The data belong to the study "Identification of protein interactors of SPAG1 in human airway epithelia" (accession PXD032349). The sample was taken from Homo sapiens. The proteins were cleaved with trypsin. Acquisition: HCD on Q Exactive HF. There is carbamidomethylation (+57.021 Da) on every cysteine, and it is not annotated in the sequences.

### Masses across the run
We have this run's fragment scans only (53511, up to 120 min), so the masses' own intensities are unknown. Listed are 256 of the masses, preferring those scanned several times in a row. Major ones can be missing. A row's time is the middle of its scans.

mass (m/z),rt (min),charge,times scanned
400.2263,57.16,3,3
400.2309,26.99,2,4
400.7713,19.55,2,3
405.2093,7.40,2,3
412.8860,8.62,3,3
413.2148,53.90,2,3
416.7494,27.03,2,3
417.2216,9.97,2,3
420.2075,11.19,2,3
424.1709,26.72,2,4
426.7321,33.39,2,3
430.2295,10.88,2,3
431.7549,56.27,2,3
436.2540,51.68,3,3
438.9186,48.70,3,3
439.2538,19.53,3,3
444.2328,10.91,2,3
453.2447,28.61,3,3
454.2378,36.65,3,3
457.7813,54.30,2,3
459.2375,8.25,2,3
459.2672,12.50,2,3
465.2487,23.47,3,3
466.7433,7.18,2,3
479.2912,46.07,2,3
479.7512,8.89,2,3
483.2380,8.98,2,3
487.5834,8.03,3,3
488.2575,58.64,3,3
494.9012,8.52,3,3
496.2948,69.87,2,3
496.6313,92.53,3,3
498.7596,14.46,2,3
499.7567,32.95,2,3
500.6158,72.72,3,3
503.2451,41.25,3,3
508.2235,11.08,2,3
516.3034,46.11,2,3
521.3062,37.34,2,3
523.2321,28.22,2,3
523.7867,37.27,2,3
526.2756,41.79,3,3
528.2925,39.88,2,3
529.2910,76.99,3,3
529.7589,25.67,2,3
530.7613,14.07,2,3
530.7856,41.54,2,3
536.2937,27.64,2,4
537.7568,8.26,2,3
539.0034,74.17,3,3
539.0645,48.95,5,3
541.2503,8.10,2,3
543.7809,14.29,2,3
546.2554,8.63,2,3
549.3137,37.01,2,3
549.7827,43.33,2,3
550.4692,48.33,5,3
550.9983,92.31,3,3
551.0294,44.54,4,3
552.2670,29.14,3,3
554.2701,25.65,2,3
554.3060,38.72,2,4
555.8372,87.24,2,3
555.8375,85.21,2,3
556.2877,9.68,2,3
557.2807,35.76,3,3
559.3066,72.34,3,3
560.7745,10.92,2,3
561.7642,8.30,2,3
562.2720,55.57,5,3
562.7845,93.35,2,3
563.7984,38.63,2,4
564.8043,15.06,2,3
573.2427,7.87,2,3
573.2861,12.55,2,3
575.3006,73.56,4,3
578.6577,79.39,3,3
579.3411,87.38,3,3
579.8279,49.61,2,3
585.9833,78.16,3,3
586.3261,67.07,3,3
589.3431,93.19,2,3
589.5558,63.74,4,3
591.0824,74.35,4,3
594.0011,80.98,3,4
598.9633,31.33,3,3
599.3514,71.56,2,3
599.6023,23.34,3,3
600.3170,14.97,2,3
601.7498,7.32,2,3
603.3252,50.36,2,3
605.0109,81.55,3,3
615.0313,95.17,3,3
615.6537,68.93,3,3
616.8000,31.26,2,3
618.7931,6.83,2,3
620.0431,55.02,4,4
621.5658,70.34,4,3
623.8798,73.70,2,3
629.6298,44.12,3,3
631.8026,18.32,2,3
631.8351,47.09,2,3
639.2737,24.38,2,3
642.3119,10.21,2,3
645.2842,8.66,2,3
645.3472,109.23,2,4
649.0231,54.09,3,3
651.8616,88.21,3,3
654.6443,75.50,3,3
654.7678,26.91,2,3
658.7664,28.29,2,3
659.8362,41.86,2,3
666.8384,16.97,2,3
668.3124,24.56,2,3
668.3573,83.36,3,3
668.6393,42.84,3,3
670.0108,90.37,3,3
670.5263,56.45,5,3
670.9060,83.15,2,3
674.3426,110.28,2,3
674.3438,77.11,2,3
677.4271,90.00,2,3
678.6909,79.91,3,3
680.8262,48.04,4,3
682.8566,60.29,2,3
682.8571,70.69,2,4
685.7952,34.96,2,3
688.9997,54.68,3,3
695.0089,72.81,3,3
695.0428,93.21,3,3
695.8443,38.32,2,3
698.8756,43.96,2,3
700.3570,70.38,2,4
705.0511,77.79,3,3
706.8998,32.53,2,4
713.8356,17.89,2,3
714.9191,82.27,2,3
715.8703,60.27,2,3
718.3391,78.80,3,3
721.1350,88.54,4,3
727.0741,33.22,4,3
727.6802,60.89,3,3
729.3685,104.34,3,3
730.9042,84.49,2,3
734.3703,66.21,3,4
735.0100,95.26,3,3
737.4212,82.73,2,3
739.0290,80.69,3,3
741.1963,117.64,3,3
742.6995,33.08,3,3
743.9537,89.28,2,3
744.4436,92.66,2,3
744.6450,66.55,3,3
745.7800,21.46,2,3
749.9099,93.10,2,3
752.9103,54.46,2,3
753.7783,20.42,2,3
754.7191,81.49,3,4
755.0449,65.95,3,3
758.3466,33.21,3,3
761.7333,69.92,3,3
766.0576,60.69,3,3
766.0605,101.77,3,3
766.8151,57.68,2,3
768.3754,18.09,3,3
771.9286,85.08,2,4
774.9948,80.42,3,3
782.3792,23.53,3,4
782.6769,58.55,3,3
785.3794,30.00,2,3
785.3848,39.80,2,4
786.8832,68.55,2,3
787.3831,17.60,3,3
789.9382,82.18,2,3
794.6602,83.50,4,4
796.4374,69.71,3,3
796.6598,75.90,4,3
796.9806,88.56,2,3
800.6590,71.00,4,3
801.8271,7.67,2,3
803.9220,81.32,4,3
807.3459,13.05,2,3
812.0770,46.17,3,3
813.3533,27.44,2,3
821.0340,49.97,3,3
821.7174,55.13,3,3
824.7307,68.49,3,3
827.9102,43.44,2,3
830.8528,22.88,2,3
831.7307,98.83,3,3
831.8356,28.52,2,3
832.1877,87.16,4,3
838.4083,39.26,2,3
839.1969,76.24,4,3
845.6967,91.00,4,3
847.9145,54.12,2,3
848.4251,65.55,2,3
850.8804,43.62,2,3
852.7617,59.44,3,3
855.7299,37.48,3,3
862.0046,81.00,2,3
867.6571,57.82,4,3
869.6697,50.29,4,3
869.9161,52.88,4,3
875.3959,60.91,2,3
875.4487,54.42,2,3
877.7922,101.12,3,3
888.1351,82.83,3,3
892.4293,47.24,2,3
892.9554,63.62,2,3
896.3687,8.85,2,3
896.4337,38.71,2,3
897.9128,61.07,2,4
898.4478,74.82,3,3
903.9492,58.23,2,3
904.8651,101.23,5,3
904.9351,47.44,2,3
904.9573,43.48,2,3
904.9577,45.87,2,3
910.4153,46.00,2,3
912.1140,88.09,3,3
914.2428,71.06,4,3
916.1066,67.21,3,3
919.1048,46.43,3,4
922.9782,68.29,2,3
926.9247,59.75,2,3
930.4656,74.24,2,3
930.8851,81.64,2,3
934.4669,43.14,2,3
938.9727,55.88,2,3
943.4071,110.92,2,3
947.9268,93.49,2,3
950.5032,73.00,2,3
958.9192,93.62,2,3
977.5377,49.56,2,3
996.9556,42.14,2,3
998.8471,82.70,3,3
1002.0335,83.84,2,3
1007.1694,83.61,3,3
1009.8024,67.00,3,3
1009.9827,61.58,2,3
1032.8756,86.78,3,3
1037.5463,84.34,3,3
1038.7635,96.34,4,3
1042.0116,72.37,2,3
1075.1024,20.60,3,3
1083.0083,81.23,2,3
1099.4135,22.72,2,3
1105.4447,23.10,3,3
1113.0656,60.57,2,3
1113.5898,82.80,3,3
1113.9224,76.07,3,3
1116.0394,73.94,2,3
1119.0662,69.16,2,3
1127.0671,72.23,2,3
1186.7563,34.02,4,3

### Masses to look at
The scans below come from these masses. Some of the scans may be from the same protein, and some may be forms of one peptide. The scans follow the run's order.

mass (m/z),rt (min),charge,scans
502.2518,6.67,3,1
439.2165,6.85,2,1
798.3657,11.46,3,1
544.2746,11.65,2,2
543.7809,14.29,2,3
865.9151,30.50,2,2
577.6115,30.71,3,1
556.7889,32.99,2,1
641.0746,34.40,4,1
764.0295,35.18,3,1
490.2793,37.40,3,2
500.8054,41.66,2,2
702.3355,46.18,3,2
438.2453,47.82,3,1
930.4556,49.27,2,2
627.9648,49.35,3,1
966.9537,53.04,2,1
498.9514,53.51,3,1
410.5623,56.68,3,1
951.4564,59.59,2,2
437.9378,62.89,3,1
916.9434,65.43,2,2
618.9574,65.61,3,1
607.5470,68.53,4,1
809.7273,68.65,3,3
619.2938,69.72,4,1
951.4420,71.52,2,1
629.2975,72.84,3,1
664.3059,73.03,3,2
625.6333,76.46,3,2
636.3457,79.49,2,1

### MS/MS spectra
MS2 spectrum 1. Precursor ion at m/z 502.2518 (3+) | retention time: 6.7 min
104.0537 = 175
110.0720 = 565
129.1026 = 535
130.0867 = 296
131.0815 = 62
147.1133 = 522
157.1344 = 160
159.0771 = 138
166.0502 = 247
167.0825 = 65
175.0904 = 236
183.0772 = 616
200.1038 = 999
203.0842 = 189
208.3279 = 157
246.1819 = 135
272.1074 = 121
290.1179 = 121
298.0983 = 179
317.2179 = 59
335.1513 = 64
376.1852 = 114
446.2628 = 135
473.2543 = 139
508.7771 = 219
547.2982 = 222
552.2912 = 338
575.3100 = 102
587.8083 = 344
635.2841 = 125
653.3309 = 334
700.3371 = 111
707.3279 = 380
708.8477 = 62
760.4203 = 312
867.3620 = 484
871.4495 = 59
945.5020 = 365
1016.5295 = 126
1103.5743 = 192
Peak identities: 147.1133 [y1], 246.1819 [y2], 317.2179 [y3], 446.2628 [y4], 575.3100 [y5], 760.4203 [y7], 945.5020 [y9], 473.2543 [y9 2+], 1016.5295 [y10], 508.7771 [y10 2+], 1103.5743 [y11], 552.2912 [y11 2+], 587.8083 [y12 2+], 653.3309 [y13 2+], 200.1038 [b2], 129.1026 [y1-H2O], 130.0867 [y1-NH3], 871.4495 [y8-NH3], 708.8477 [y14-NH3 2+], 183.0772 [b2-NH3], 131.0815 [AS-CO internal], 159.0771 [AS internal], 175.0904 [MA-CO internal], 203.0842 [MA internal], 272.1074 [MAS-H2O internal], 290.1179 [MAS internal], 104.0537 [Imm-M]
Rank 1: AQMASAGQGKEEAVK
Confidence in the match: confident, 99%
Other candidates: -

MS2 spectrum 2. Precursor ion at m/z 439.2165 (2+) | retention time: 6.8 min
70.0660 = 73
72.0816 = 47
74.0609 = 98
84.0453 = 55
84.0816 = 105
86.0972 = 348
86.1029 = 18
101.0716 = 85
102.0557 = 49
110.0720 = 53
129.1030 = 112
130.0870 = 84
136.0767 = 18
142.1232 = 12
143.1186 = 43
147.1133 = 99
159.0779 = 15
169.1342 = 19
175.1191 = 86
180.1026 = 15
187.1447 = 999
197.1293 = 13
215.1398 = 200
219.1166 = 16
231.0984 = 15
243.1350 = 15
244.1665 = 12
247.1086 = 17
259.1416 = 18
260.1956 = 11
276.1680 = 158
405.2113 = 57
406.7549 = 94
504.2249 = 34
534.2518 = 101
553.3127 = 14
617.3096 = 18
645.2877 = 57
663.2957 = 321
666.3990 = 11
Peak identities: 175.1191 [y1], 276.1680 [y2], 405.2113 [y3], 534.2518 [y4], 663.2957 [y5], 215.1398 [b2], 259.1416 [y2-NH3], 645.2877 [y5-H2O], 197.1293 [b2-H2O], 74.0609 [a1], 187.1447 [a2], 231.0984 [ET internal], 243.1350 [LE internal], 84.0453 [Imm-E-H2O], 86.0972 [Imm-L/I], 102.0557 [Imm-E]
Rank 1: TLEEETR
Confidence in the match: confident, 99%
Other candidates: -

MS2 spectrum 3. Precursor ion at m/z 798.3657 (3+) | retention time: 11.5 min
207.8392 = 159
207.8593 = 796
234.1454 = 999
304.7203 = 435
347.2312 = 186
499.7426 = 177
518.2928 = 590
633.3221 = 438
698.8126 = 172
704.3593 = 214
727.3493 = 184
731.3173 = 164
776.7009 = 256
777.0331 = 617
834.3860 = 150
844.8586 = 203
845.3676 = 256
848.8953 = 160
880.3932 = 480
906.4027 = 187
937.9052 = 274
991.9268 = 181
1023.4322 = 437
Peak identities: 234.1454 [y2], 347.2312 [y3], 518.2928 [y5], 633.3221 [y6], 704.3593 [y7], 727.3493 [b6], 499.7426 [b8 2+], 844.8586 [b14 2+], 880.3932 [b15 2+], 937.9052 [b16 2+], 1023.4322 [b18 2+], 776.7009 [precursor-CH4SO 3+], 777.0331 [precursor-CH4SO 3+ isotope], 845.3676 [b14 2+ isotope]
Rank 1: RQAQQDRDEM(ox)ADEVAN(deam)GNLSK with an M+1 precursor
Confidence in the match: likely, 75%
Other candidates: -

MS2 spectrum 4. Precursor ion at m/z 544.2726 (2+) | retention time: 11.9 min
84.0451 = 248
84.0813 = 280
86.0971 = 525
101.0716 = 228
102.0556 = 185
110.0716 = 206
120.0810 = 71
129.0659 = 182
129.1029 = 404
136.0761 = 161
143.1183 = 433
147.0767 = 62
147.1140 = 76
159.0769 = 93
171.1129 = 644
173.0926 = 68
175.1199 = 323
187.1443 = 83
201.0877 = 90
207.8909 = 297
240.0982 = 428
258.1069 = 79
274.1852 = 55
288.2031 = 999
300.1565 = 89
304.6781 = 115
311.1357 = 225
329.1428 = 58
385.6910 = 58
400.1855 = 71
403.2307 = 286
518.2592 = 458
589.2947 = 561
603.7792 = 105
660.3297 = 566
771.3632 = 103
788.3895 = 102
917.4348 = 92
Peak identities: 175.1199 [y1], 288.2031 [y2], 403.2307 [y3], 518.2592 [y4], 589.2947 [y5], 660.3297 [y6], 788.3895 [y7], 917.4348 [y8], 171.1129 [b2], 300.1565 [b3], 771.3632 [y7-NH3], 385.6910 [y7-H2O 2+], 143.1183 [a2], 173.0926 [AE-CO internal], 201.0877 [AE internal], 240.0982 [EQ-H2O internal], 258.1069 [EQ internal], 400.1855 [AEQA internal], 84.0451 [Imm-E-H2O], 86.0971 [Imm-L/I], 101.0716 [Imm-Q], 102.0556 [Imm-E]
Rank 1: VAEQAAN(deam)DLR
Confidence in the match: confident, 99%
Other candidates: -

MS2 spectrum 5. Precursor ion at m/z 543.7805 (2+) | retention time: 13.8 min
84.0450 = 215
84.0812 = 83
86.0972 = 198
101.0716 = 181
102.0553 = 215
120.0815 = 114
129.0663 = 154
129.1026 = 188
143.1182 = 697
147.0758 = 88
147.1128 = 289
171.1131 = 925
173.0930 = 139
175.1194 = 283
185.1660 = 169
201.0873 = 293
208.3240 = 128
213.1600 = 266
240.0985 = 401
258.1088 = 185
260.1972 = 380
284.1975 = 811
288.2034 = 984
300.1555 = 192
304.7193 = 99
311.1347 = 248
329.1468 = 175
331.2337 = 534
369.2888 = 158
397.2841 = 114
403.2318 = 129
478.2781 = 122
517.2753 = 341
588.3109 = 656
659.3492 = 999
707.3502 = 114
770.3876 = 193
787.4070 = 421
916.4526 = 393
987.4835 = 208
Relative to scan 4, this peptide measures about 0.98 Da lighter. The peaks in common include scan 4's b2, b3, y1, y2 and y3. Moved by the same mass: scan 4's y4 to 517.2753, y5 to 588.3109, y6 to 659.3492, y7 to 787.4070, y8 to 916.4526.
Peak identities: 175.1194 [y1], 288.2034 [y2], 403.2318 [y3], 517.2753 [y4], 588.3109 [y5], 659.3492 [y6], 787.4070 [y7], 916.4526 [y8], 987.4835 [y9], 171.1131 [b2], 300.1555 [b3], 770.3876 [y7-NH3], 143.1182 [a2], 173.0930 [AE-CO internal], 201.0873 [AE internal], 240.0985 [EQ-H2O internal], 258.1088 [EQ internal], 311.1347 [AEQ-H2O internal], 329.1468 [AEQ internal], 84.0450 [Imm-E-H2O], 86.0972 [Imm-L/I], 101.0716 [Imm-Q], 102.0553 [Imm-E]
Rank 1: VAEQAANDLR
Confidence in the match: confident, 99%
Other candidates: -

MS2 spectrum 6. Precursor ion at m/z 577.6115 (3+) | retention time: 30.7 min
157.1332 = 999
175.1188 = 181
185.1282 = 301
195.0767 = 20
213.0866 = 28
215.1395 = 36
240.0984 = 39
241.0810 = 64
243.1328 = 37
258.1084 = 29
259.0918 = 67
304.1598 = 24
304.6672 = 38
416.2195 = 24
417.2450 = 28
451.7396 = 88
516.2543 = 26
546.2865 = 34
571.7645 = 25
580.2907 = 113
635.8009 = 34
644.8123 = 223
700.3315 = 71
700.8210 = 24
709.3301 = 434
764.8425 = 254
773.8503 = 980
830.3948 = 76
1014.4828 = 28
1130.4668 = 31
Peak identities: 175.1188 [y1], 304.1598 [y2], 417.2450 [y3], 546.2865 [y4], 416.2195 [y6 2+], 451.7396 [y7 2+], 516.2543 [y8 2+], 580.2907 [y9 2+], 644.8123 [y10 2+], 709.3301 [y11 2+], 773.8503 [y12 2+], 830.3948 [y13 2+], 185.1282 [b2], 1014.4828 [y8-NH3], 635.8009 [y10-H2O 2+], 700.3315 [y11-H2O 2+], 700.8210 [y11-NH3 2+], 764.8425 [y12-H2O 2+], 157.1332 [a2], 215.1395 [LE-CO internal], 240.0984 [EQ-H2O internal], 241.0810 [EE-H2O internal], 243.1328 [LE internal], 258.1084 [EQ internal], 259.0918 [EE internal]
Rank 1: ALEEEQEAREELER
Confidence in the match: confident, 99%
Other candidates: -

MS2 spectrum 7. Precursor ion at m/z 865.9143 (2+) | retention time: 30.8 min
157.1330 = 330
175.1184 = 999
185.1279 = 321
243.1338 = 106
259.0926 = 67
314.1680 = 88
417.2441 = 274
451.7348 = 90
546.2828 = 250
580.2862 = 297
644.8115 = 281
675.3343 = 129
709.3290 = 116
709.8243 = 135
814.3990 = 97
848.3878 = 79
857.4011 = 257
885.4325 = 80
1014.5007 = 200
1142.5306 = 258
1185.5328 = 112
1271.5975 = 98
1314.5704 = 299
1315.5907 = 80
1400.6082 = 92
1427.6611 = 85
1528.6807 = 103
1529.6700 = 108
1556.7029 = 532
The same neutral mass as scan 6, in a different charge state and at about the same time. The peaks in common include that scan's b2, y1, y3, y4, y7 2+, y9 2+, y10 2+ and y11 2+.
Peak identities: 175.1184 [y1], 417.2441 [y3], 546.2828 [y4], 675.3343 [y5], 451.7348 [y7 2+], 580.2862 [y9 2+], 644.8115 [y10 2+], 709.3290 [y11 2+], 185.1279 [b2], 314.1680 [b3], 1185.5328 [b10], 1314.5704 [b11], 1427.6611 [b12], 1556.7029 [b13], 814.3990 [y6-NH3], 885.4325 [y7-NH3], 1142.5306 [y9-NH3], 1528.6807 [y12-H2O], 1529.6700 [y12-NH3], 157.1330 [a2], 857.4011 [precursor-NH3 2+], 243.1338 [LE internal], 259.0926 [EE internal], 709.8243 [y11 2+ isotope]
Rank 1: ALEEEQEAREELER
Confidence in the match: confident, 99%
Other candidates: -

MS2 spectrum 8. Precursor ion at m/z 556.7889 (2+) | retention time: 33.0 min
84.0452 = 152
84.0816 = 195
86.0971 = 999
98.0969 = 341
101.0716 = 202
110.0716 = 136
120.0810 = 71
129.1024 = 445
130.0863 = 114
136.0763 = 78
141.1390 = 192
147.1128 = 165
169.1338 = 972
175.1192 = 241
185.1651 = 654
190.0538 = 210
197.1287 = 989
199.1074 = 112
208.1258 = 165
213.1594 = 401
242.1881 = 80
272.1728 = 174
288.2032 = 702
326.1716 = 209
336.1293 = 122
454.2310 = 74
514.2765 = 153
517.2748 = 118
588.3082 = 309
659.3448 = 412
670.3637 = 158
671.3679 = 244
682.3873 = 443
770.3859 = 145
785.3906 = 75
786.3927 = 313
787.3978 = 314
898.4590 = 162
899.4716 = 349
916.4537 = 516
Compared with scan 5, the neutral mass is about 26.02 Da heavier. Recurring here: that scan's y1, y2, y4, y5, y6, y7 and y8. Moved by the same mass: scan 5's b2 to 197.1287, b3 to 326.1716.
Peak identities: 175.1192 [y1], 288.2032 [y2], 517.2748 [y4], 588.3082 [y5], 659.3448 [y6], 787.3978 [y7], 916.4537 [y8], 197.1287 [b2], 326.1716 [b3], 454.2310 [b4], 770.3859 [y7-NH3], 98.0969 [a1], 169.1338 [a2], 84.0452 [Imm-E-H2O], 86.0971 [Imm-L/I], 101.0716 [Imm-Q]
Rank 1: (+26)-VAEQAANDLR
Confidence in the match: probable, 85%
Other candidates: -

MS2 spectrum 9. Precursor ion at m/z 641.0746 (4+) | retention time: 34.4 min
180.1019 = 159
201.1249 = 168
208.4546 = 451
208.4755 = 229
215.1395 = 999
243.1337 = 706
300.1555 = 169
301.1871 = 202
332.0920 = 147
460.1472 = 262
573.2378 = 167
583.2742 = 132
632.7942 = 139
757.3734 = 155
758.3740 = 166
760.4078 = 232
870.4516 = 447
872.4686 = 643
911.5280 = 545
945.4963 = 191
Peak identities: 760.4078 [y7], 945.4963 [y9], 243.1337 [b2], 300.1555 [b3], 870.4516 [y8-H2O], 872.4686 [y17-H2O 2+], 215.1395 [a2]
Rank 1: LEGELEELKAQM(ox)ASAGQGKEEAVK
Confidence in the match: possible, 60%
Other candidates: -

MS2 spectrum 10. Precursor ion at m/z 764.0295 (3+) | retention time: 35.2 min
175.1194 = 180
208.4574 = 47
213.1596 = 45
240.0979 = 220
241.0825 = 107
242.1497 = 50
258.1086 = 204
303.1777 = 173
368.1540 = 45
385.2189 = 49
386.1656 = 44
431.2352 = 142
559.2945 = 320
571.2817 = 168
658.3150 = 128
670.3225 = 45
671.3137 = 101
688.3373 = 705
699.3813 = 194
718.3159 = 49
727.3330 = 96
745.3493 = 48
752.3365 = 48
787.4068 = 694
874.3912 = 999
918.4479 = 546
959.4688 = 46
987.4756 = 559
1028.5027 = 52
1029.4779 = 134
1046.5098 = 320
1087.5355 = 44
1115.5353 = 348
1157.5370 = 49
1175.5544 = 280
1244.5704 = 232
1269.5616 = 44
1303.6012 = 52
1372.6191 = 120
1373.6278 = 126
Peak identities: 175.1194 [y1], 303.1777 [y2], 431.2352 [y3], 559.2945 [y4], 688.3373 [y5], 787.4068 [y6], 918.4479 [y7], 1046.5098 [y8], 1175.5544 [y9], 1303.6012 [y10], 385.2189 [b3], 571.2817 [b5], 658.3150 [b6], 745.3493 [b7], 874.3912 [b8], 987.4756 [b9], 1115.5353 [b10], 1244.5704 [b11], 1372.6191 [b12], 752.3365 [b13 2+], 670.3225 [y5-H2O], 671.3137 [y5-NH3], 1028.5027 [y8-H2O], 1029.4779 [y8-NH3], 1157.5370 [y9-H2O], 727.3330 [b7-H2O], 1087.5355 [a10], 240.0979 [QE-H2O internal], 242.1497 [LQ internal], 258.1086 [QE internal], 368.1540 [QEQ-H2O internal], 386.1656 [QEQ internal], 1373.6278 [b12 isotope]
Rank 1: RLDGESSELQEQMVEQQQR
Confidence in the match: confident, 99%
Other candidates: -

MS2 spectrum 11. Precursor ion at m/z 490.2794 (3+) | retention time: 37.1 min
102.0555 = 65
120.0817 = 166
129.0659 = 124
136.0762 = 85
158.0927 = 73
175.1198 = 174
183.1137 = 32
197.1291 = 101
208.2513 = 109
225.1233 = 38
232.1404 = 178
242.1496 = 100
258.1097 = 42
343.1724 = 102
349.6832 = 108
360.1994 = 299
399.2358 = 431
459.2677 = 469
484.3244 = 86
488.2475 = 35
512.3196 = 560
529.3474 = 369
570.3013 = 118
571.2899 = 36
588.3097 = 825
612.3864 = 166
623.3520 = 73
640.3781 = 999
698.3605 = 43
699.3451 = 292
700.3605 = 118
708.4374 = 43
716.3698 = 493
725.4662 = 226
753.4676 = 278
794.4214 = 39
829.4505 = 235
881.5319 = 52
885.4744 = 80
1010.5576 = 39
Peak identities: 175.1198 [y1], 232.1404 [y2], 360.1994 [y3], 459.2677 [y4], 588.3097 [y5], 716.3698 [y6], 829.4505 [y7], 399.2358 [b3], 512.3196 [b4], 640.3781 [b5], 753.4676 [b6], 1010.5576 [b8], 158.0927 [y1-NH3], 343.1724 [y3-NH3], 570.3013 [y5-H2O], 571.2899 [y5-NH3], 698.3605 [y6-H2O], 699.3451 [y6-NH3], 349.6832 [y6-H2O 2+], 623.3520 [b5-NH3], 484.3244 [a4], 612.3864 [a5], 725.4662 [a6], 242.1496 [LQ internal], 258.1097 [QE internal], 102.0555 [Imm-E]
Rank 1: RLELQLQEVQGR
Confidence in the match: confident, 99%
Other candidates: -

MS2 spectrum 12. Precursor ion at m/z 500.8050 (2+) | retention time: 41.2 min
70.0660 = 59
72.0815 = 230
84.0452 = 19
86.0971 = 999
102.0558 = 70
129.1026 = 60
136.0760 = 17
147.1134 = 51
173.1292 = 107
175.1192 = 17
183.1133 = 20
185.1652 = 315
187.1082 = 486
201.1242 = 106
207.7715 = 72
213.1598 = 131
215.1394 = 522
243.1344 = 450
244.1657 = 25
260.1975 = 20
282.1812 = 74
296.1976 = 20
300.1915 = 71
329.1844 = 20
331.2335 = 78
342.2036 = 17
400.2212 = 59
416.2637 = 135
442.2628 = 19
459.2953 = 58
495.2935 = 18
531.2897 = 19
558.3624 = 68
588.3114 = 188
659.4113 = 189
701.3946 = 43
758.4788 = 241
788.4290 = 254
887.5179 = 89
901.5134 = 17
Peak identities: 147.1134 [y1], 260.1975 [y2], 331.2335 [y3], 459.2953 [y4], 558.3624 [y5], 659.4113 [y6], 758.4788 [y7], 887.5179 [y8], 243.1344 [b2], 342.2036 [b3], 129.1026 [y1-H2O], 442.2628 [y4-NH3], 215.1394 [a2], 173.1292 [VT-CO internal], 183.1133 [VT-H2O internal], 201.1242 [VT internal], 329.1844 [TVQ internal], 400.2212 [TVQA internal], 72.0815 [Imm-V], 84.0452 [Imm-E-H2O], 86.0971 [Imm-L/I], 102.0558 [Imm-E]
Rank 1: LEVTVQALK
Confidence in the match: confident, 99%
Other candidates: -
Likely co-fragmented peptide: VLSIGDGIAR (2+), giving 175.1192 [y1], 213.1598 [b2], 300.1915 [b3], 416.2637 [y4], 531.2897 [y5], 588.3114 [y6], 701.3946 [y7], 788.4290 [y8], 901.5134 [y9]

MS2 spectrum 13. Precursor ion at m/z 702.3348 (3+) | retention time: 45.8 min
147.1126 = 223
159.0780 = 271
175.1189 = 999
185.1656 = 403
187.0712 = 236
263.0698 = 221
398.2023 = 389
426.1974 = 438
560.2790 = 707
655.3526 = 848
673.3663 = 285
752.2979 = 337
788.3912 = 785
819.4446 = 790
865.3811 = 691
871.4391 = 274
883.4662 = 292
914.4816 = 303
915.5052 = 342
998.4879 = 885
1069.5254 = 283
Peak identities: 175.1189 [y1], 560.2790 [y4], 673.3663 [y5], 788.3912 [y6], 655.3526 [b5], 883.4662 [b7], 998.4879 [b8], 1069.5254 [b9], 159.0780 [DA-CO internal], 187.0712 [DA internal], 263.0698 [M(ox)D internal]
Rank 1: RLQQELDDATM(ox)DLEQQR
Confidence in the match: confident, 99%
Other candidates: -

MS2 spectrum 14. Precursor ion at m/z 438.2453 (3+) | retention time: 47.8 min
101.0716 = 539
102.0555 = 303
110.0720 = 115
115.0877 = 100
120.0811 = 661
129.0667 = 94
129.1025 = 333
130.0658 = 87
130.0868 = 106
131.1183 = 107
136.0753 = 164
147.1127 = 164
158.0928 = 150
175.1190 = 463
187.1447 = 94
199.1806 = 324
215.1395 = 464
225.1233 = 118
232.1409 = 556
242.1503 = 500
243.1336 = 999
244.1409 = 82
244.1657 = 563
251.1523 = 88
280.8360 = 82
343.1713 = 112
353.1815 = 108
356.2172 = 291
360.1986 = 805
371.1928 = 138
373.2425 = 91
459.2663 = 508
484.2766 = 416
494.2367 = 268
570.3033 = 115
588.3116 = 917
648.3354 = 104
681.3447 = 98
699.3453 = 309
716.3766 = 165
Compared with scan 11, the neutral mass is about 156.10 Da lighter. The peaks in common include scan 11's y1, y2, y3, y4, y5 and y6. Moved by the same mass: that scan's b3 to 243.1336 (b2 here), b4 to 356.2172 (b3 here), b5 to 484.2766 (b4 here).
Peak identities: 175.1190 [y1], 232.1409 [y2], 360.1986 [y3], 459.2663 [y4], 588.3116 [y5], 716.3766 [y6], 243.1336 [b2], 356.2172 [b3], 484.2766 [b4], 158.0928 [y1-NH3], 343.1713 [y3-NH3], 570.3033 [y5-H2O], 699.3453 [y6-NH3], 225.1233 [b2-H2O], 215.1395 [a2], 242.1503 [LQ internal], 353.1815 [ELQ-H2O internal], 371.1928 [ELQ internal], 101.0716 [Imm-Q], 102.0555 [Imm-E]
Rank 1: LELQLQEVQGR
Confidence in the match: confident, 99%
Other candidates: -

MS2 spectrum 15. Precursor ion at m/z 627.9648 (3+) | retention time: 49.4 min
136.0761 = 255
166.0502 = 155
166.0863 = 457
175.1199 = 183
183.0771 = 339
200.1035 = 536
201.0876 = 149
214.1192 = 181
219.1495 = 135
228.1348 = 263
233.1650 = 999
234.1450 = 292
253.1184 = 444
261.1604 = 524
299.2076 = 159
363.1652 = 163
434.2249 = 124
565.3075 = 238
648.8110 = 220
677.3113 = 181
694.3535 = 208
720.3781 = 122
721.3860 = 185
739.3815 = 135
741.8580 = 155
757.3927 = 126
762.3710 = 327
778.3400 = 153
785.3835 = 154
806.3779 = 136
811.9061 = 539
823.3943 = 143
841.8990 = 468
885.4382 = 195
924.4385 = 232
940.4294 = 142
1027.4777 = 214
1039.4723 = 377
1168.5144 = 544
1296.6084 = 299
Peak identities: 234.1450 [y2], 434.2249 [y4], 677.3113 [y6], 741.8580 [y14 2+], 806.3779 [y15 2+], 841.8990 [y16 2+], 200.1035 [b2], 778.3400 [b7], 183.0771 [b2-NH3]
Rank 1: AQAELENVSGALNEAESK with a sodium ion in place of a proton (+21.982 Da) (unlocalised)
Confidence in the match: possible, 40%
Other candidates: -

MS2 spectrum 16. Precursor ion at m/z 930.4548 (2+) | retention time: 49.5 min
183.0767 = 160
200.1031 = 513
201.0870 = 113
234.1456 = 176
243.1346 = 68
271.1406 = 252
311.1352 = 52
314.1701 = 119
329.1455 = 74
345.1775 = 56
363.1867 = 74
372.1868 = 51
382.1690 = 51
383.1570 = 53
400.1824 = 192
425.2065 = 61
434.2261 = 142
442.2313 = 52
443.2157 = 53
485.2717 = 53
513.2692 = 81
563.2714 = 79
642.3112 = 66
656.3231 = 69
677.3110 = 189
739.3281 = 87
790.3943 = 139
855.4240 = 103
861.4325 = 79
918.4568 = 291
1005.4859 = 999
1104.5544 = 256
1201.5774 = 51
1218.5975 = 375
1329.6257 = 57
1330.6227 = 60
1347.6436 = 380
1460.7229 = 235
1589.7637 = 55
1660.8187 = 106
Peak identities: 234.1456 [y2], 363.1867 [y3], 434.2261 [y4], 563.2714 [y5], 677.3110 [y6], 790.3943 [y7], 861.4325 [y8], 918.4568 [y9], 1005.4859 [y10], 1104.5544 [y11], 1218.5975 [y12], 1347.6436 [y13], 1460.7229 [y14], 1589.7637 [y15], 1660.8187 [y16], 200.1031 [b2], 271.1406 [b3], 400.1824 [b4], 513.2692 [b5], 642.3112 [b6], 855.4240 [b8], 345.1775 [y3-H2O], 1201.5774 [y12-NH3], 1329.6257 [y13-H2O], 1330.6227 [y13-NH3], 183.0767 [b2-NH3], 382.1690 [b4-H2O], 383.1570 [b4-NH3], 739.3281 [b7-NH3], 372.1868 [a4], 485.2717 [a5], 201.0870 [AE internal], 243.1346 [EL internal], 311.1352 [QAE-H2O internal], 314.1701 [AEL internal], 329.1455 [QAE internal], 442.2313 [QAEL internal], 443.2157 [AELE internal]
Rank 1: AQAELENVSGALNEAESK
Confidence in the match: confident, 99%
Other candidates: -

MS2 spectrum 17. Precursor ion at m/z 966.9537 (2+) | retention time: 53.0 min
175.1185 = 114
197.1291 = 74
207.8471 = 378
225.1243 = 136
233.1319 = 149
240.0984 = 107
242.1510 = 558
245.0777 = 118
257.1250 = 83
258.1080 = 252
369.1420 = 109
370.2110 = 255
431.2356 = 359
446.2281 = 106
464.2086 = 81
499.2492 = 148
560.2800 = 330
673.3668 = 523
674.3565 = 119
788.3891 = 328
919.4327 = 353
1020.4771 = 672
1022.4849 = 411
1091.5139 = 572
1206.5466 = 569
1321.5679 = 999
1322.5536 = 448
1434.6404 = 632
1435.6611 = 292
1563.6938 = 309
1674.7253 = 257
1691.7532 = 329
Compared with scan 13, the neutral mass is about 172.09 Da lighter. The peaks in common include scan 13's y1, y4, y5 and y6.
Peak identities: 175.1185 [y1], 431.2356 [y3], 560.2800 [y4], 673.3668 [y5], 788.3891 [y6], 919.4327 [y7], 1020.4771 [y8], 1091.5139 [y9], 1206.5466 [y10], 1321.5679 [y11], 1434.6404 [y12], 1563.6938 [y13], 1691.7532 [y14], 242.1510 [b2], 370.2110 [b3], 499.2492 [b4], 1674.7253 [y14-NH3], 225.1243 [b2-NH3], 240.0984 [QE-H2O internal], 257.1250 [QQ internal], 258.1080 [QE internal]
Rank 1: LQQELDDATMDLEQQR
Confidence in the match: confident, 99%
Other candidates: -

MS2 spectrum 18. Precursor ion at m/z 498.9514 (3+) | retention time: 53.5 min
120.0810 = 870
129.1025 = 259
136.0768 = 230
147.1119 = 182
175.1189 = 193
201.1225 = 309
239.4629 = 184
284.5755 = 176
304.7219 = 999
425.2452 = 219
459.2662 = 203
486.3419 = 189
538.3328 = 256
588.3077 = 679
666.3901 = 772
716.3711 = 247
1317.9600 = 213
Compared with scan 11, this peptide measures about 26.02 Da heavier. Recurring here: that scan's y1, y4, y5 and y6. Moved by the same mass: that scan's b3 to 425.2452, b4 to 538.3328, b5 to 666.3901.
Peak identities: 175.1189 [y1], 459.2662 [y4], 588.3077 [y5], 716.3711 [y6], 425.2452 [b3], 538.3328 [b4], 666.3901 [b5]
Rank 1: (+26)-RLELQLQEVQGR
Confidence in the match: probable, 85%
Other candidates: -

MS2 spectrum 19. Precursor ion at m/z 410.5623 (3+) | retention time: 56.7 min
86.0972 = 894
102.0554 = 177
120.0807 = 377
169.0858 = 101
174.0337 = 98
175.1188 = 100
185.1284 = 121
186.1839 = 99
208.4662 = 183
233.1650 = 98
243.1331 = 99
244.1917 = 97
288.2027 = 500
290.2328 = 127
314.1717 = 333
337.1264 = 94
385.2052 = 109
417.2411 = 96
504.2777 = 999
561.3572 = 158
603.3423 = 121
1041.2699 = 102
Peak identities: 175.1188 [y1], 288.2027 [y2], 417.2411 [y3], 504.2777 [y4], 603.3423 [y5], 185.1284 [b2], 243.1331 [LE internal], 314.1717 [ALE internal], 385.2052 [ALEA internal], 86.0972 [Imm-L/I], 102.0554 [Imm-E]
Rank 1: LALEAEVSELR
Confidence in the match: confident, 99%
Other candidates: -

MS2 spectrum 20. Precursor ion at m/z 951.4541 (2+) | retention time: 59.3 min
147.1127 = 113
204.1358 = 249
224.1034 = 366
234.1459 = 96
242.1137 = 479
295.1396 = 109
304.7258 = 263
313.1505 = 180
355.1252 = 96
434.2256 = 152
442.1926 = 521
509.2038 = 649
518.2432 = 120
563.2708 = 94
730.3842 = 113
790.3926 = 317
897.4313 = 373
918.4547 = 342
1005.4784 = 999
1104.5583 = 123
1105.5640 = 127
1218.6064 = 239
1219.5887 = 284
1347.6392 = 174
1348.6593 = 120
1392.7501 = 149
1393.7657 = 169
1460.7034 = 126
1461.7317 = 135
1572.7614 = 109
Compared with scan 16, this peptide measures about 42.00 Da heavier. The peaks in common include that scan's y4, y5, y7, y9, y10, y11, y12 and y13. Shifted by that mass: that scan's b4 to 442.1926, b8 to 897.4313.
Peak identities: 147.1127 [y1], 234.1459 [y2], 434.2256 [y4], 563.2708 [y5], 790.3926 [y7], 918.4547 [y9], 1005.4784 [y10], 1104.5583 [y11], 1218.6064 [y12], 1347.6392 [y13], 242.1137 [b2], 313.1505 [b3], 442.1926 [b4], 897.4313 [b8], 224.1034 [b2-H2O], 295.1396 [b3-H2O], 1105.5640 [y11 isotope]
Rank 1: (ac)-AQAELENVSGALNEAESK
Confidence in the match: probable, 85%
Other candidates: -

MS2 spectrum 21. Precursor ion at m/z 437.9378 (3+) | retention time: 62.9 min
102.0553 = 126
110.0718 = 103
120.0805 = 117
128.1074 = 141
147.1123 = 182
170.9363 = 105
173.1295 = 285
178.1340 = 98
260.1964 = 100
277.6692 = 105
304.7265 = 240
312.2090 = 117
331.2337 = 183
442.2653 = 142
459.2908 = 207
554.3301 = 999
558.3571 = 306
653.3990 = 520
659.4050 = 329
Relative to scan 12, this peptide measures about 311.20 Da heavier. Recurring here: that scan's y1, y2, y3, y4, y5 and y6. Shifted by that mass: scan 12's b2 to 554.3301 (b4 here), b3 to 653.3990 (b5 here).
Peak identities: 147.1123 [y1], 260.1964 [y2], 331.2337 [y3], 459.2908 [y4], 558.3571 [y5], 659.4050 [y6], 312.2090 [b2], 554.3301 [b4], 277.6692 [b4 2+], 653.3990 [b5], 442.2653 [y4-NH3], 128.1074 [a1], 102.0553 [Imm-E]
Rank 1: (ac)-LRLEVTVQALK
Confidence in the match: probable, 90%
Other candidates: -

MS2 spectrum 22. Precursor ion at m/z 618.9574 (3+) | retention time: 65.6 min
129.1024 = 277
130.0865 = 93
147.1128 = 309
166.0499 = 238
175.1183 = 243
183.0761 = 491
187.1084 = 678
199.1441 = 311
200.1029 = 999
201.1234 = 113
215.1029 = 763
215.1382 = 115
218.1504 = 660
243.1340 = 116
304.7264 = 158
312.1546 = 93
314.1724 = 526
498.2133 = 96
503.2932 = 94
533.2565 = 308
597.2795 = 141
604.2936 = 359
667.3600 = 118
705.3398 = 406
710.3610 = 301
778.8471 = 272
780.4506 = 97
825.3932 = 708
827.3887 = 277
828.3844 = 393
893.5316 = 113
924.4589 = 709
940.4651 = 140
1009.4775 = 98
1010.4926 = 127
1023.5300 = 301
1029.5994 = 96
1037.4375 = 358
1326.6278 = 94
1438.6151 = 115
Peak identities: 147.1128 [y1], 218.1504 [y2], 533.2565 [y5], 604.2936 [y6], 705.3398 [y7], 778.8471 [y14 2+], 828.3844 [y15 2+], 200.1029 [b2], 1037.4375 [b9], 129.1024 [y1-H2O], 130.0865 [y1-NH3], 201.1234 [y2-NH3], 1438.6151 [y13-NH3], 183.0761 [b2-NH3], 215.1382 [LT internal], 243.1340 [EL internal]
Rank 1: AQVTELEDELTAAEDAK and a sodium ion in place of a proton (+21.982 Da), position not fixed by the fragments
Confidence in the match: probable, 90%
Other candidates: -

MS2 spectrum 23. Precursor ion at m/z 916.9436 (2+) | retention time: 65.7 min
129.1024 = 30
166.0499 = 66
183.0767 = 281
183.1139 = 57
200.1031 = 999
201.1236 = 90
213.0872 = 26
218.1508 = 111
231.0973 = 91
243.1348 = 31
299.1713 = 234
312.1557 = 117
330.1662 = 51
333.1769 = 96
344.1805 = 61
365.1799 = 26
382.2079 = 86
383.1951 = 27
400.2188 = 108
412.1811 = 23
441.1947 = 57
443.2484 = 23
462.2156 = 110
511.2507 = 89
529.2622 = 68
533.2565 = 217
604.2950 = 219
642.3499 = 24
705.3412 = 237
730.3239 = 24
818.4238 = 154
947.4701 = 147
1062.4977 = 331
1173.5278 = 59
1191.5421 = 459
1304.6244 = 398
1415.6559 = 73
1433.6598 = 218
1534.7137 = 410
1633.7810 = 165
Against scan 22, this peptide measures about 21.98 Da lighter. The peaks in common include scan 22's b2, y2, y5, y6 and y7.
Peak identities: 218.1508 [y2], 333.1769 [y3], 462.2156 [y4], 533.2565 [y5], 604.2950 [y6], 705.3412 [y7], 818.4238 [y8], 947.4701 [y9], 1062.4977 [y10], 1191.5421 [y11], 1304.6244 [y12], 1433.6598 [y13], 1534.7137 [y14], 1633.7810 [y15], 200.1031 [b2], 299.1713 [b3], 400.2188 [b4], 529.2622 [b5], 642.3499 [b6], 129.1024 [y1-H2O], 201.1236 [y2-NH3], 1173.5278 [y11-H2O], 1415.6559 [y13-H2O], 183.0767 [b2-NH3], 382.2079 [b4-H2O], 383.1951 [b4-NH3], 511.2507 [b5-H2O], 213.0872 [TE-H2O internal], 231.0973 [TE internal], 243.1348 [EL internal], 312.1557 [VTE-H2O internal], 330.1662 [VTE internal], 344.1805 [TEL internal], 443.2484 [VTEL internal]
Rank 1: AQVTELEDELTAAEDAK
Confidence in the match: confident, 99%
Other candidates: -

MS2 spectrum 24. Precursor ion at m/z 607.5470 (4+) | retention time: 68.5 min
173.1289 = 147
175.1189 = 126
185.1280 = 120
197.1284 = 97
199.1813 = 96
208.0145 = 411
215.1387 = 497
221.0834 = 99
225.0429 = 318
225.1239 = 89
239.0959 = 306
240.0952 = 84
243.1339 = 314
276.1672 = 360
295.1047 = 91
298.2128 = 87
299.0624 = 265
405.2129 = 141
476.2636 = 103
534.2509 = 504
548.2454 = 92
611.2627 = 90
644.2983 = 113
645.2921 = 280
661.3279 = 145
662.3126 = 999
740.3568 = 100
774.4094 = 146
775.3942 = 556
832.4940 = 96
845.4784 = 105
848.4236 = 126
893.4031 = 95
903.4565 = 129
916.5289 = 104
Peak identities: 175.1189 [y1], 276.1672 [y2], 405.2129 [y3], 534.2509 [y4], 662.3126 [y5], 775.3942 [y6], 243.1339 [b2], 644.2983 [y5-H2O], 225.1239 [b2-H2O], 215.1387 [a2]
Rank 1: ELSSTEAQLHDAQELLQEETR
Confidence in the match: probable, 90%
Other candidates: -

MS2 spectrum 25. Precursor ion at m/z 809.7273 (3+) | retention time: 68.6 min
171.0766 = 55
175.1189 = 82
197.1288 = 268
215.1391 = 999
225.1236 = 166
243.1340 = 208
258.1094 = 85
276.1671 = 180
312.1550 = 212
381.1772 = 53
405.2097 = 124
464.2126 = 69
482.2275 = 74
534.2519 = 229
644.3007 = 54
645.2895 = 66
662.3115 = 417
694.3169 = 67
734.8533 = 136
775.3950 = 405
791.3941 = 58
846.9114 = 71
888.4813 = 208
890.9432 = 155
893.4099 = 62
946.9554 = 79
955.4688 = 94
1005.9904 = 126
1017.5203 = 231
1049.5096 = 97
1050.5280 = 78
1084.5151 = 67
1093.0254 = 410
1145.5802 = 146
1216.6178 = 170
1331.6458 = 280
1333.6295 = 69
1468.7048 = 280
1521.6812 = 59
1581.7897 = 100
The same neutral mass as scan 24, at another charge and at about the same time. Shared peaks include scan 24's b2, y1, y2, y3, y4, y5 and y6.
Peak identities: 175.1189 [y1], 276.1671 [y2], 405.2097 [y3], 534.2519 [y4], 662.3115 [y5], 775.3950 [y6], 888.4813 [y7], 1017.5203 [y8], 1145.5802 [y9], 1216.6178 [y10], 1331.6458 [y11], 1468.7048 [y12], 734.8533 [y12 2+], 1581.7897 [y13], 791.3941 [y13 2+], 890.9432 [y15 2+], 955.4688 [y16 2+], 1005.9904 [y17 2+], 1049.5096 [y18 2+], 1093.0254 [y19 2+], 243.1340 [b2], 644.3007 [y5-H2O], 645.2895 [y5-NH3], 846.9114 [y14-NH3 2+], 946.9554 [y16-NH3 2+], 1084.5151 [y19-NH3 2+], 225.1236 [b2-H2O], 312.1550 [b3-H2O], 1521.6812 [b14-H2O], 215.1391 [a2], 258.1094 [QE internal]
Rank 1: ELSSTEAQLHDAQELLQEETR
Confidence in the match: confident, 99%
Other candidates: -

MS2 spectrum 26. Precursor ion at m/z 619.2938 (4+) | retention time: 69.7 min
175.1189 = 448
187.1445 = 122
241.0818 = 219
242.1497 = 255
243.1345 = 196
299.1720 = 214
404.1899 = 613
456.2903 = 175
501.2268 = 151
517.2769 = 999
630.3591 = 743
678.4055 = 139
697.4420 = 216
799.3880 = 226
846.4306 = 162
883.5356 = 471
Peak identities: 175.1189 [y1], 404.1899 [y3], 517.2769 [y4], 630.3591 [y5], 846.4306 [y7], 299.1720 [b3], 799.3880 [b7], 242.1497 [QL internal], 243.1345 [LE internal]
Rank 1: LGQLEEELEEEQSNSELLNDR
Confidence in the match: probable, 90%
Other candidates: -

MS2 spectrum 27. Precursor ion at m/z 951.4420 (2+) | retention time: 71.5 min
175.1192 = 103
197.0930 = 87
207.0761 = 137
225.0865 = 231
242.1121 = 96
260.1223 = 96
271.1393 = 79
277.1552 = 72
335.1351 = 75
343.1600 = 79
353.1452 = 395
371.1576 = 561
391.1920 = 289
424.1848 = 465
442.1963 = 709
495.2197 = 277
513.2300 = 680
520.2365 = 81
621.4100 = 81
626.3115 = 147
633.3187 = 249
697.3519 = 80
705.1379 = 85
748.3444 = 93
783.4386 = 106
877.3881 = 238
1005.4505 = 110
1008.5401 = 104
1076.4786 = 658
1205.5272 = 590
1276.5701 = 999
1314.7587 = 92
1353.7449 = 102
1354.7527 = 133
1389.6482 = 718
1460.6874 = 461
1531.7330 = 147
Peak identities: 175.1192 [y1], 391.1920 [y3], 520.2365 [y4], 633.3187 [y5], 748.3444 [y6], 877.3881 [y7], 1005.4505 [y8], 1076.4786 [y9], 1205.5272 [y10], 1276.5701 [y11], 1389.6482 [y12], 1460.6874 [y13], 1531.7330 [y14], 371.1576 [b3], 442.1963 [b4], 513.2300 [b5], 626.3115 [b6], 697.3519 [b7], 225.0865 [b2-H2O], 353.1452 [b3-H2O], 424.1848 [b4-H2O], 495.2197 [b5-H2O], 343.1600 [a3], 271.1393 [AQA internal]
Rank 1: (ac)-EAQAALAEAQEDLESER
Confidence in the match: likely, 80%
Other candidates: -

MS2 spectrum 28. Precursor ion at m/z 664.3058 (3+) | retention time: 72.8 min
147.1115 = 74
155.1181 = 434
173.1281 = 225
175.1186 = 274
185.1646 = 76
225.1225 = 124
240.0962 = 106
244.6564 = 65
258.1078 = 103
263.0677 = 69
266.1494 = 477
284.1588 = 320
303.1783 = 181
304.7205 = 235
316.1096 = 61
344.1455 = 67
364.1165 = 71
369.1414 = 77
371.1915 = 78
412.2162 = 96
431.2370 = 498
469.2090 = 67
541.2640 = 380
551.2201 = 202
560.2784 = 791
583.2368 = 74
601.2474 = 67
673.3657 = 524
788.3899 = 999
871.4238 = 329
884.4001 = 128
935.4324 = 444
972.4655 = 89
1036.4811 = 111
Relative to scan 17, this peptide measures about 58.00 Da heavier. Shared peaks include scan 17's y1, y3, y4, y5 and y6.
Peak identities: 175.1186 [y1], 303.1783 [y2], 431.2370 [y3], 560.2784 [y4], 673.3657 [y5], 788.3899 [y6], 935.4324 [y7], 1036.4811 [y8], 284.1588 [b2], 412.2162 [b3], 541.2640 [b4], 884.4001 [b7], 871.4238 [y7-CH4SO], 266.1494 [b2-H2O], 240.0962 [QE-H2O internal], 258.1078 [QE internal], 263.0677 [M(ox)D internal], 344.1455 [LDD internal], 364.1165 [TM(ox)D internal], 371.1915 [QEL internal]
Rank 1: (ac)-LQQELDDATM(ox)DLEQQR
Confidence in the match: probable, 85%
Other candidates: -

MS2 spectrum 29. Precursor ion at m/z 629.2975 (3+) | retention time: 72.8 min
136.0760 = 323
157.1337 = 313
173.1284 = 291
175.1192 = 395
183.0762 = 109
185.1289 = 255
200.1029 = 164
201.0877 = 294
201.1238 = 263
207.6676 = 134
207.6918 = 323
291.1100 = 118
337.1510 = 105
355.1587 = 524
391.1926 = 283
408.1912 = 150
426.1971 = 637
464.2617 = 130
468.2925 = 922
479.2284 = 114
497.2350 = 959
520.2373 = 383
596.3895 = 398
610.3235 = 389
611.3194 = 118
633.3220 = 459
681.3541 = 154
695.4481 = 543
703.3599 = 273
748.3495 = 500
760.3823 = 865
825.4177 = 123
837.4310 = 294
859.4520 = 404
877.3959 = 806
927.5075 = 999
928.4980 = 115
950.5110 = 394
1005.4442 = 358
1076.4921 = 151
Peak identities: 175.1192 [y1], 391.1926 [y3], 520.2373 [y4], 633.3220 [y5], 748.3495 [y6], 877.3959 [y7], 1005.4442 [y8], 1076.4921 [y9], 355.1587 [b3], 426.1971 [b4], 497.2350 [b5], 610.3235 [b6], 681.3541 [b7], 337.1510 [b3-H2O], 408.1912 [b4-H2O], 479.2284 [b5-H2O], 157.1337 [AL-CO internal], 183.0762 [AE-H2O internal], 185.1289 [AL internal], 200.1029 [AQ internal], 201.0877 [AE internal]
Rank 1: (+26)-EAQAALAEAQEDLESER
Confidence in the match: likely, 70%
Other candidates: -

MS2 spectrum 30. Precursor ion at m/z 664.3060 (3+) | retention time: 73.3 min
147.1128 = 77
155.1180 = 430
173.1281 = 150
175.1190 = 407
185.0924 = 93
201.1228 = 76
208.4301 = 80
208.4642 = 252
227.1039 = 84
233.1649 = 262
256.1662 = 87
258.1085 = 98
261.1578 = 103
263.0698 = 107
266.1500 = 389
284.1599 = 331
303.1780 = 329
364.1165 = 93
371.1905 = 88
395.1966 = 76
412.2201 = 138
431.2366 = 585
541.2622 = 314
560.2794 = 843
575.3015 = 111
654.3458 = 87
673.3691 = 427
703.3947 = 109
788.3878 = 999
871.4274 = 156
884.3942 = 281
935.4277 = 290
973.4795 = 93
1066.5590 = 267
The same precursor as scan 28. Shared peaks include that scan's b7, y1, y2, y3, y4, y5, y6 and y7.
Peak identities: 175.1190 [y1], 303.1780 [y2], 431.2366 [y3], 560.2794 [y4], 673.3691 [y5], 788.3878 [y6], 935.4277 [y7], 284.1599 [b2], 412.2201 [b3], 541.2622 [b4], 654.3458 [b5], 884.3942 [b7], 871.4274 [y7-CH4SO], 266.1500 [b2-H2O], 395.1966 [b3-NH3], 256.1662 [a2], 258.1085 [QE internal], 263.0698 [M(ox)D internal], 364.1165 [TM(ox)D internal], 371.1905 [QEL internal]
Rank 1: (ac)-LQQELDDATM(ox)DLEQQR
Confidence in the match: probable, 85%
Other candidates: -

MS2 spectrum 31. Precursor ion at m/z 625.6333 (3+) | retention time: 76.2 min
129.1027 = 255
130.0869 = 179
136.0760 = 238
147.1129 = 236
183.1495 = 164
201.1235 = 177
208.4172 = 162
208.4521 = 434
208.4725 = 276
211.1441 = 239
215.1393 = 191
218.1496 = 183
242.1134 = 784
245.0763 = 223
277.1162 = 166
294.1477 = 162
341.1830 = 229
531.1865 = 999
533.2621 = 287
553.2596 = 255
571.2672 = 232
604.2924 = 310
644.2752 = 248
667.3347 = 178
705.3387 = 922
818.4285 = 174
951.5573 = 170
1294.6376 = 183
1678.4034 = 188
Compared with scan 23, the neutral mass is about 42.01 Da heavier. The peaks in common include that scan's y2, y5, y6, y7 and y8. Shifted by that mass: scan 23's b2 to 242.1134, b3 to 341.1830, b5 to 571.2672.
Peak identities: 147.1129 [y1], 218.1496 [y2], 533.2621 [y5], 604.2924 [y6], 705.3387 [y7], 818.4285 [y8], 242.1134 [b2], 341.1830 [b3], 571.2672 [b5], 129.1027 [y1-H2O], 130.0869 [y1-NH3], 201.1235 [y2-NH3], 553.2596 [b5-H2O], 667.3347 [b6-NH3], 215.1393 [LT internal], 245.0763 [ED internal]
Rank 1: (ac)-AQVTELEDELTAAEDAK
Confidence in the match: probable, 85%
Other candidates: -

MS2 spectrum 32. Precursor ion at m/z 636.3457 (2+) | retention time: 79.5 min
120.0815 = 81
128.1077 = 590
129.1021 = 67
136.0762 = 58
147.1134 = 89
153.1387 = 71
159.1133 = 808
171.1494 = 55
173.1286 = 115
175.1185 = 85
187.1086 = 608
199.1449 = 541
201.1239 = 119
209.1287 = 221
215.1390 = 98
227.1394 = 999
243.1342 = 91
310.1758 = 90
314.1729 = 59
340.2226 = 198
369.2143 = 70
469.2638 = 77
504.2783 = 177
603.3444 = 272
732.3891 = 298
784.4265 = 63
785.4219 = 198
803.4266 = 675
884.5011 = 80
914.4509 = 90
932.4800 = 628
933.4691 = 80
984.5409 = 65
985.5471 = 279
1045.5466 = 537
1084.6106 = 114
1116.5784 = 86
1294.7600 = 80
Compared with scan 19, the neutral mass is about 42.01 Da heavier. Recurring here: scan 19's y1, y4 and y5. Moved by the same mass: scan 19's b2 to 227.1394.
Peak identities: 175.1185 [y1], 504.2783 [y4], 603.3444 [y5], 732.3891 [y6], 803.4266 [y7], 932.4800 [y8], 1045.5466 [y9], 1116.5784 [y10], 227.1394 [b2], 340.2226 [b3], 469.2638 [b4], 785.4219 [y7-H2O], 914.4509 [y8-H2O], 209.1287 [b2-H2O], 128.1077 [a1], 199.1449 [a2], 159.1133 [VS-CO internal], 187.1086 [VS internal], 215.1390 [LE-CO internal], 243.1342 [LE internal], 314.1729 [ALE internal]
Rank 1: (ac)-LALEAEVSELR
Confidence in the match: probable, 85%
Other candidates: -

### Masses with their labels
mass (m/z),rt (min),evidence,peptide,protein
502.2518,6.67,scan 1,AQMASAGQGKEEAVK,MYH14
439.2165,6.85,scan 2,TLEEETR,MYH14
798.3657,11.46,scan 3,RQAQQDRDEM(ox)ADEVAN(deam)GNLSK with an M+1 precursor (uncertain),"MYH14, if the peptide is right"
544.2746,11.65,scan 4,VAEQAAN(deam)DLR,MYH14
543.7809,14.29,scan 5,VAEQAANDLR,MYH14
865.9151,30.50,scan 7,ALEEEQEAREELER,MYH14
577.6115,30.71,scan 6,ALEEEQEAREELER,MYH14
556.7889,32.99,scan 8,(+26)-VAEQAANDLR,MYH14
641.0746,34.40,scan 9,LEGELEELKAQM(ox)ASAGQGKEEAVK (uncertain),"MYH14, if the peptide is right"
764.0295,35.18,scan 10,RLDGESSELQEQMVEQQQR,MYH14
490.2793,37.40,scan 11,RLELQLQEVQGR,MYH14
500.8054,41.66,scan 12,LEVTVQALK,MYH14
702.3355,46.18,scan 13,RLQQELDDATM(ox)DLEQQR,MYH14
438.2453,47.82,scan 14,LELQLQEVQGR,MYH14
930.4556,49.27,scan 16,AQAELENVSGALNEAESK,MYH14
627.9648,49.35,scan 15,"AQAELENVSGALNEAESK and a sodium ion in place of a proton (+21.982 Da), position not fixed by the fragments (only a guess)","MYH14, if the peptide is right"
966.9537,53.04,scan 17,LQQELDDATMDLEQQR,MYH14
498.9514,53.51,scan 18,(+26)-RLELQLQEVQGR,MYH14
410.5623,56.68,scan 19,LALEAEVSELR,MYH14
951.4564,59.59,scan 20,(ac)-AQAELENVSGALNEAESK,MYH14
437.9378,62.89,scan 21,(ac)-LRLEVTVQALK,MYH14
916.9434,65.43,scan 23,AQVTELEDELTAAEDAK,MYH14
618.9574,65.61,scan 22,"AQVTELEDELTAAEDAK plus a sodium ion in place of a proton (+21.982 Da), site not determined",MYH14
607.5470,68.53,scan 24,ELSSTEAQLHDAQELLQEETR,MYH14
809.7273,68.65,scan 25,ELSSTEAQLHDAQELLQEETR,MYH14
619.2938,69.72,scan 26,LGQLEEELEEEQSNSELLNDR,MYH14
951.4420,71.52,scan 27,(ac)-EAQAALAEAQEDLESER (uncertain),"MYH14, if the peptide is right"
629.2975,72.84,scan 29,(+26)-EAQAALAEAQEDLESER (uncertain),"MYH14, if the peptide is right"
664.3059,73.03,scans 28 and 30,(ac)-LQQELDDATM(ox)DLEQQR,MYH14
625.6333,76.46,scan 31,(ac)-AQVTELEDELTAAEDAK,MYH14
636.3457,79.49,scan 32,(ac)-LALEAEVSELR,MYH14

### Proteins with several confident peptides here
- Scans 1, 2, 4, 5, 6, 7, 8, 10, 11, 12, 13, 14, 16, 17, 18, 19, 20, 21, 22, 23, 24, 25, 26, 28, 30, 31 and 32: 16 peptides of Myosin-14 (MYH14, Q7Z406). These scans cover residues 1076-1094, 1199-1205, 1244-1254, 1273-1284, 1302-1319, 1326-1346, 1441-1457, 1508-1521, 1553-1590, 1648-1662 and 1755-1775 of its 1995 residues. Scans 3, 9, 15, 27 and 29 may belong here too.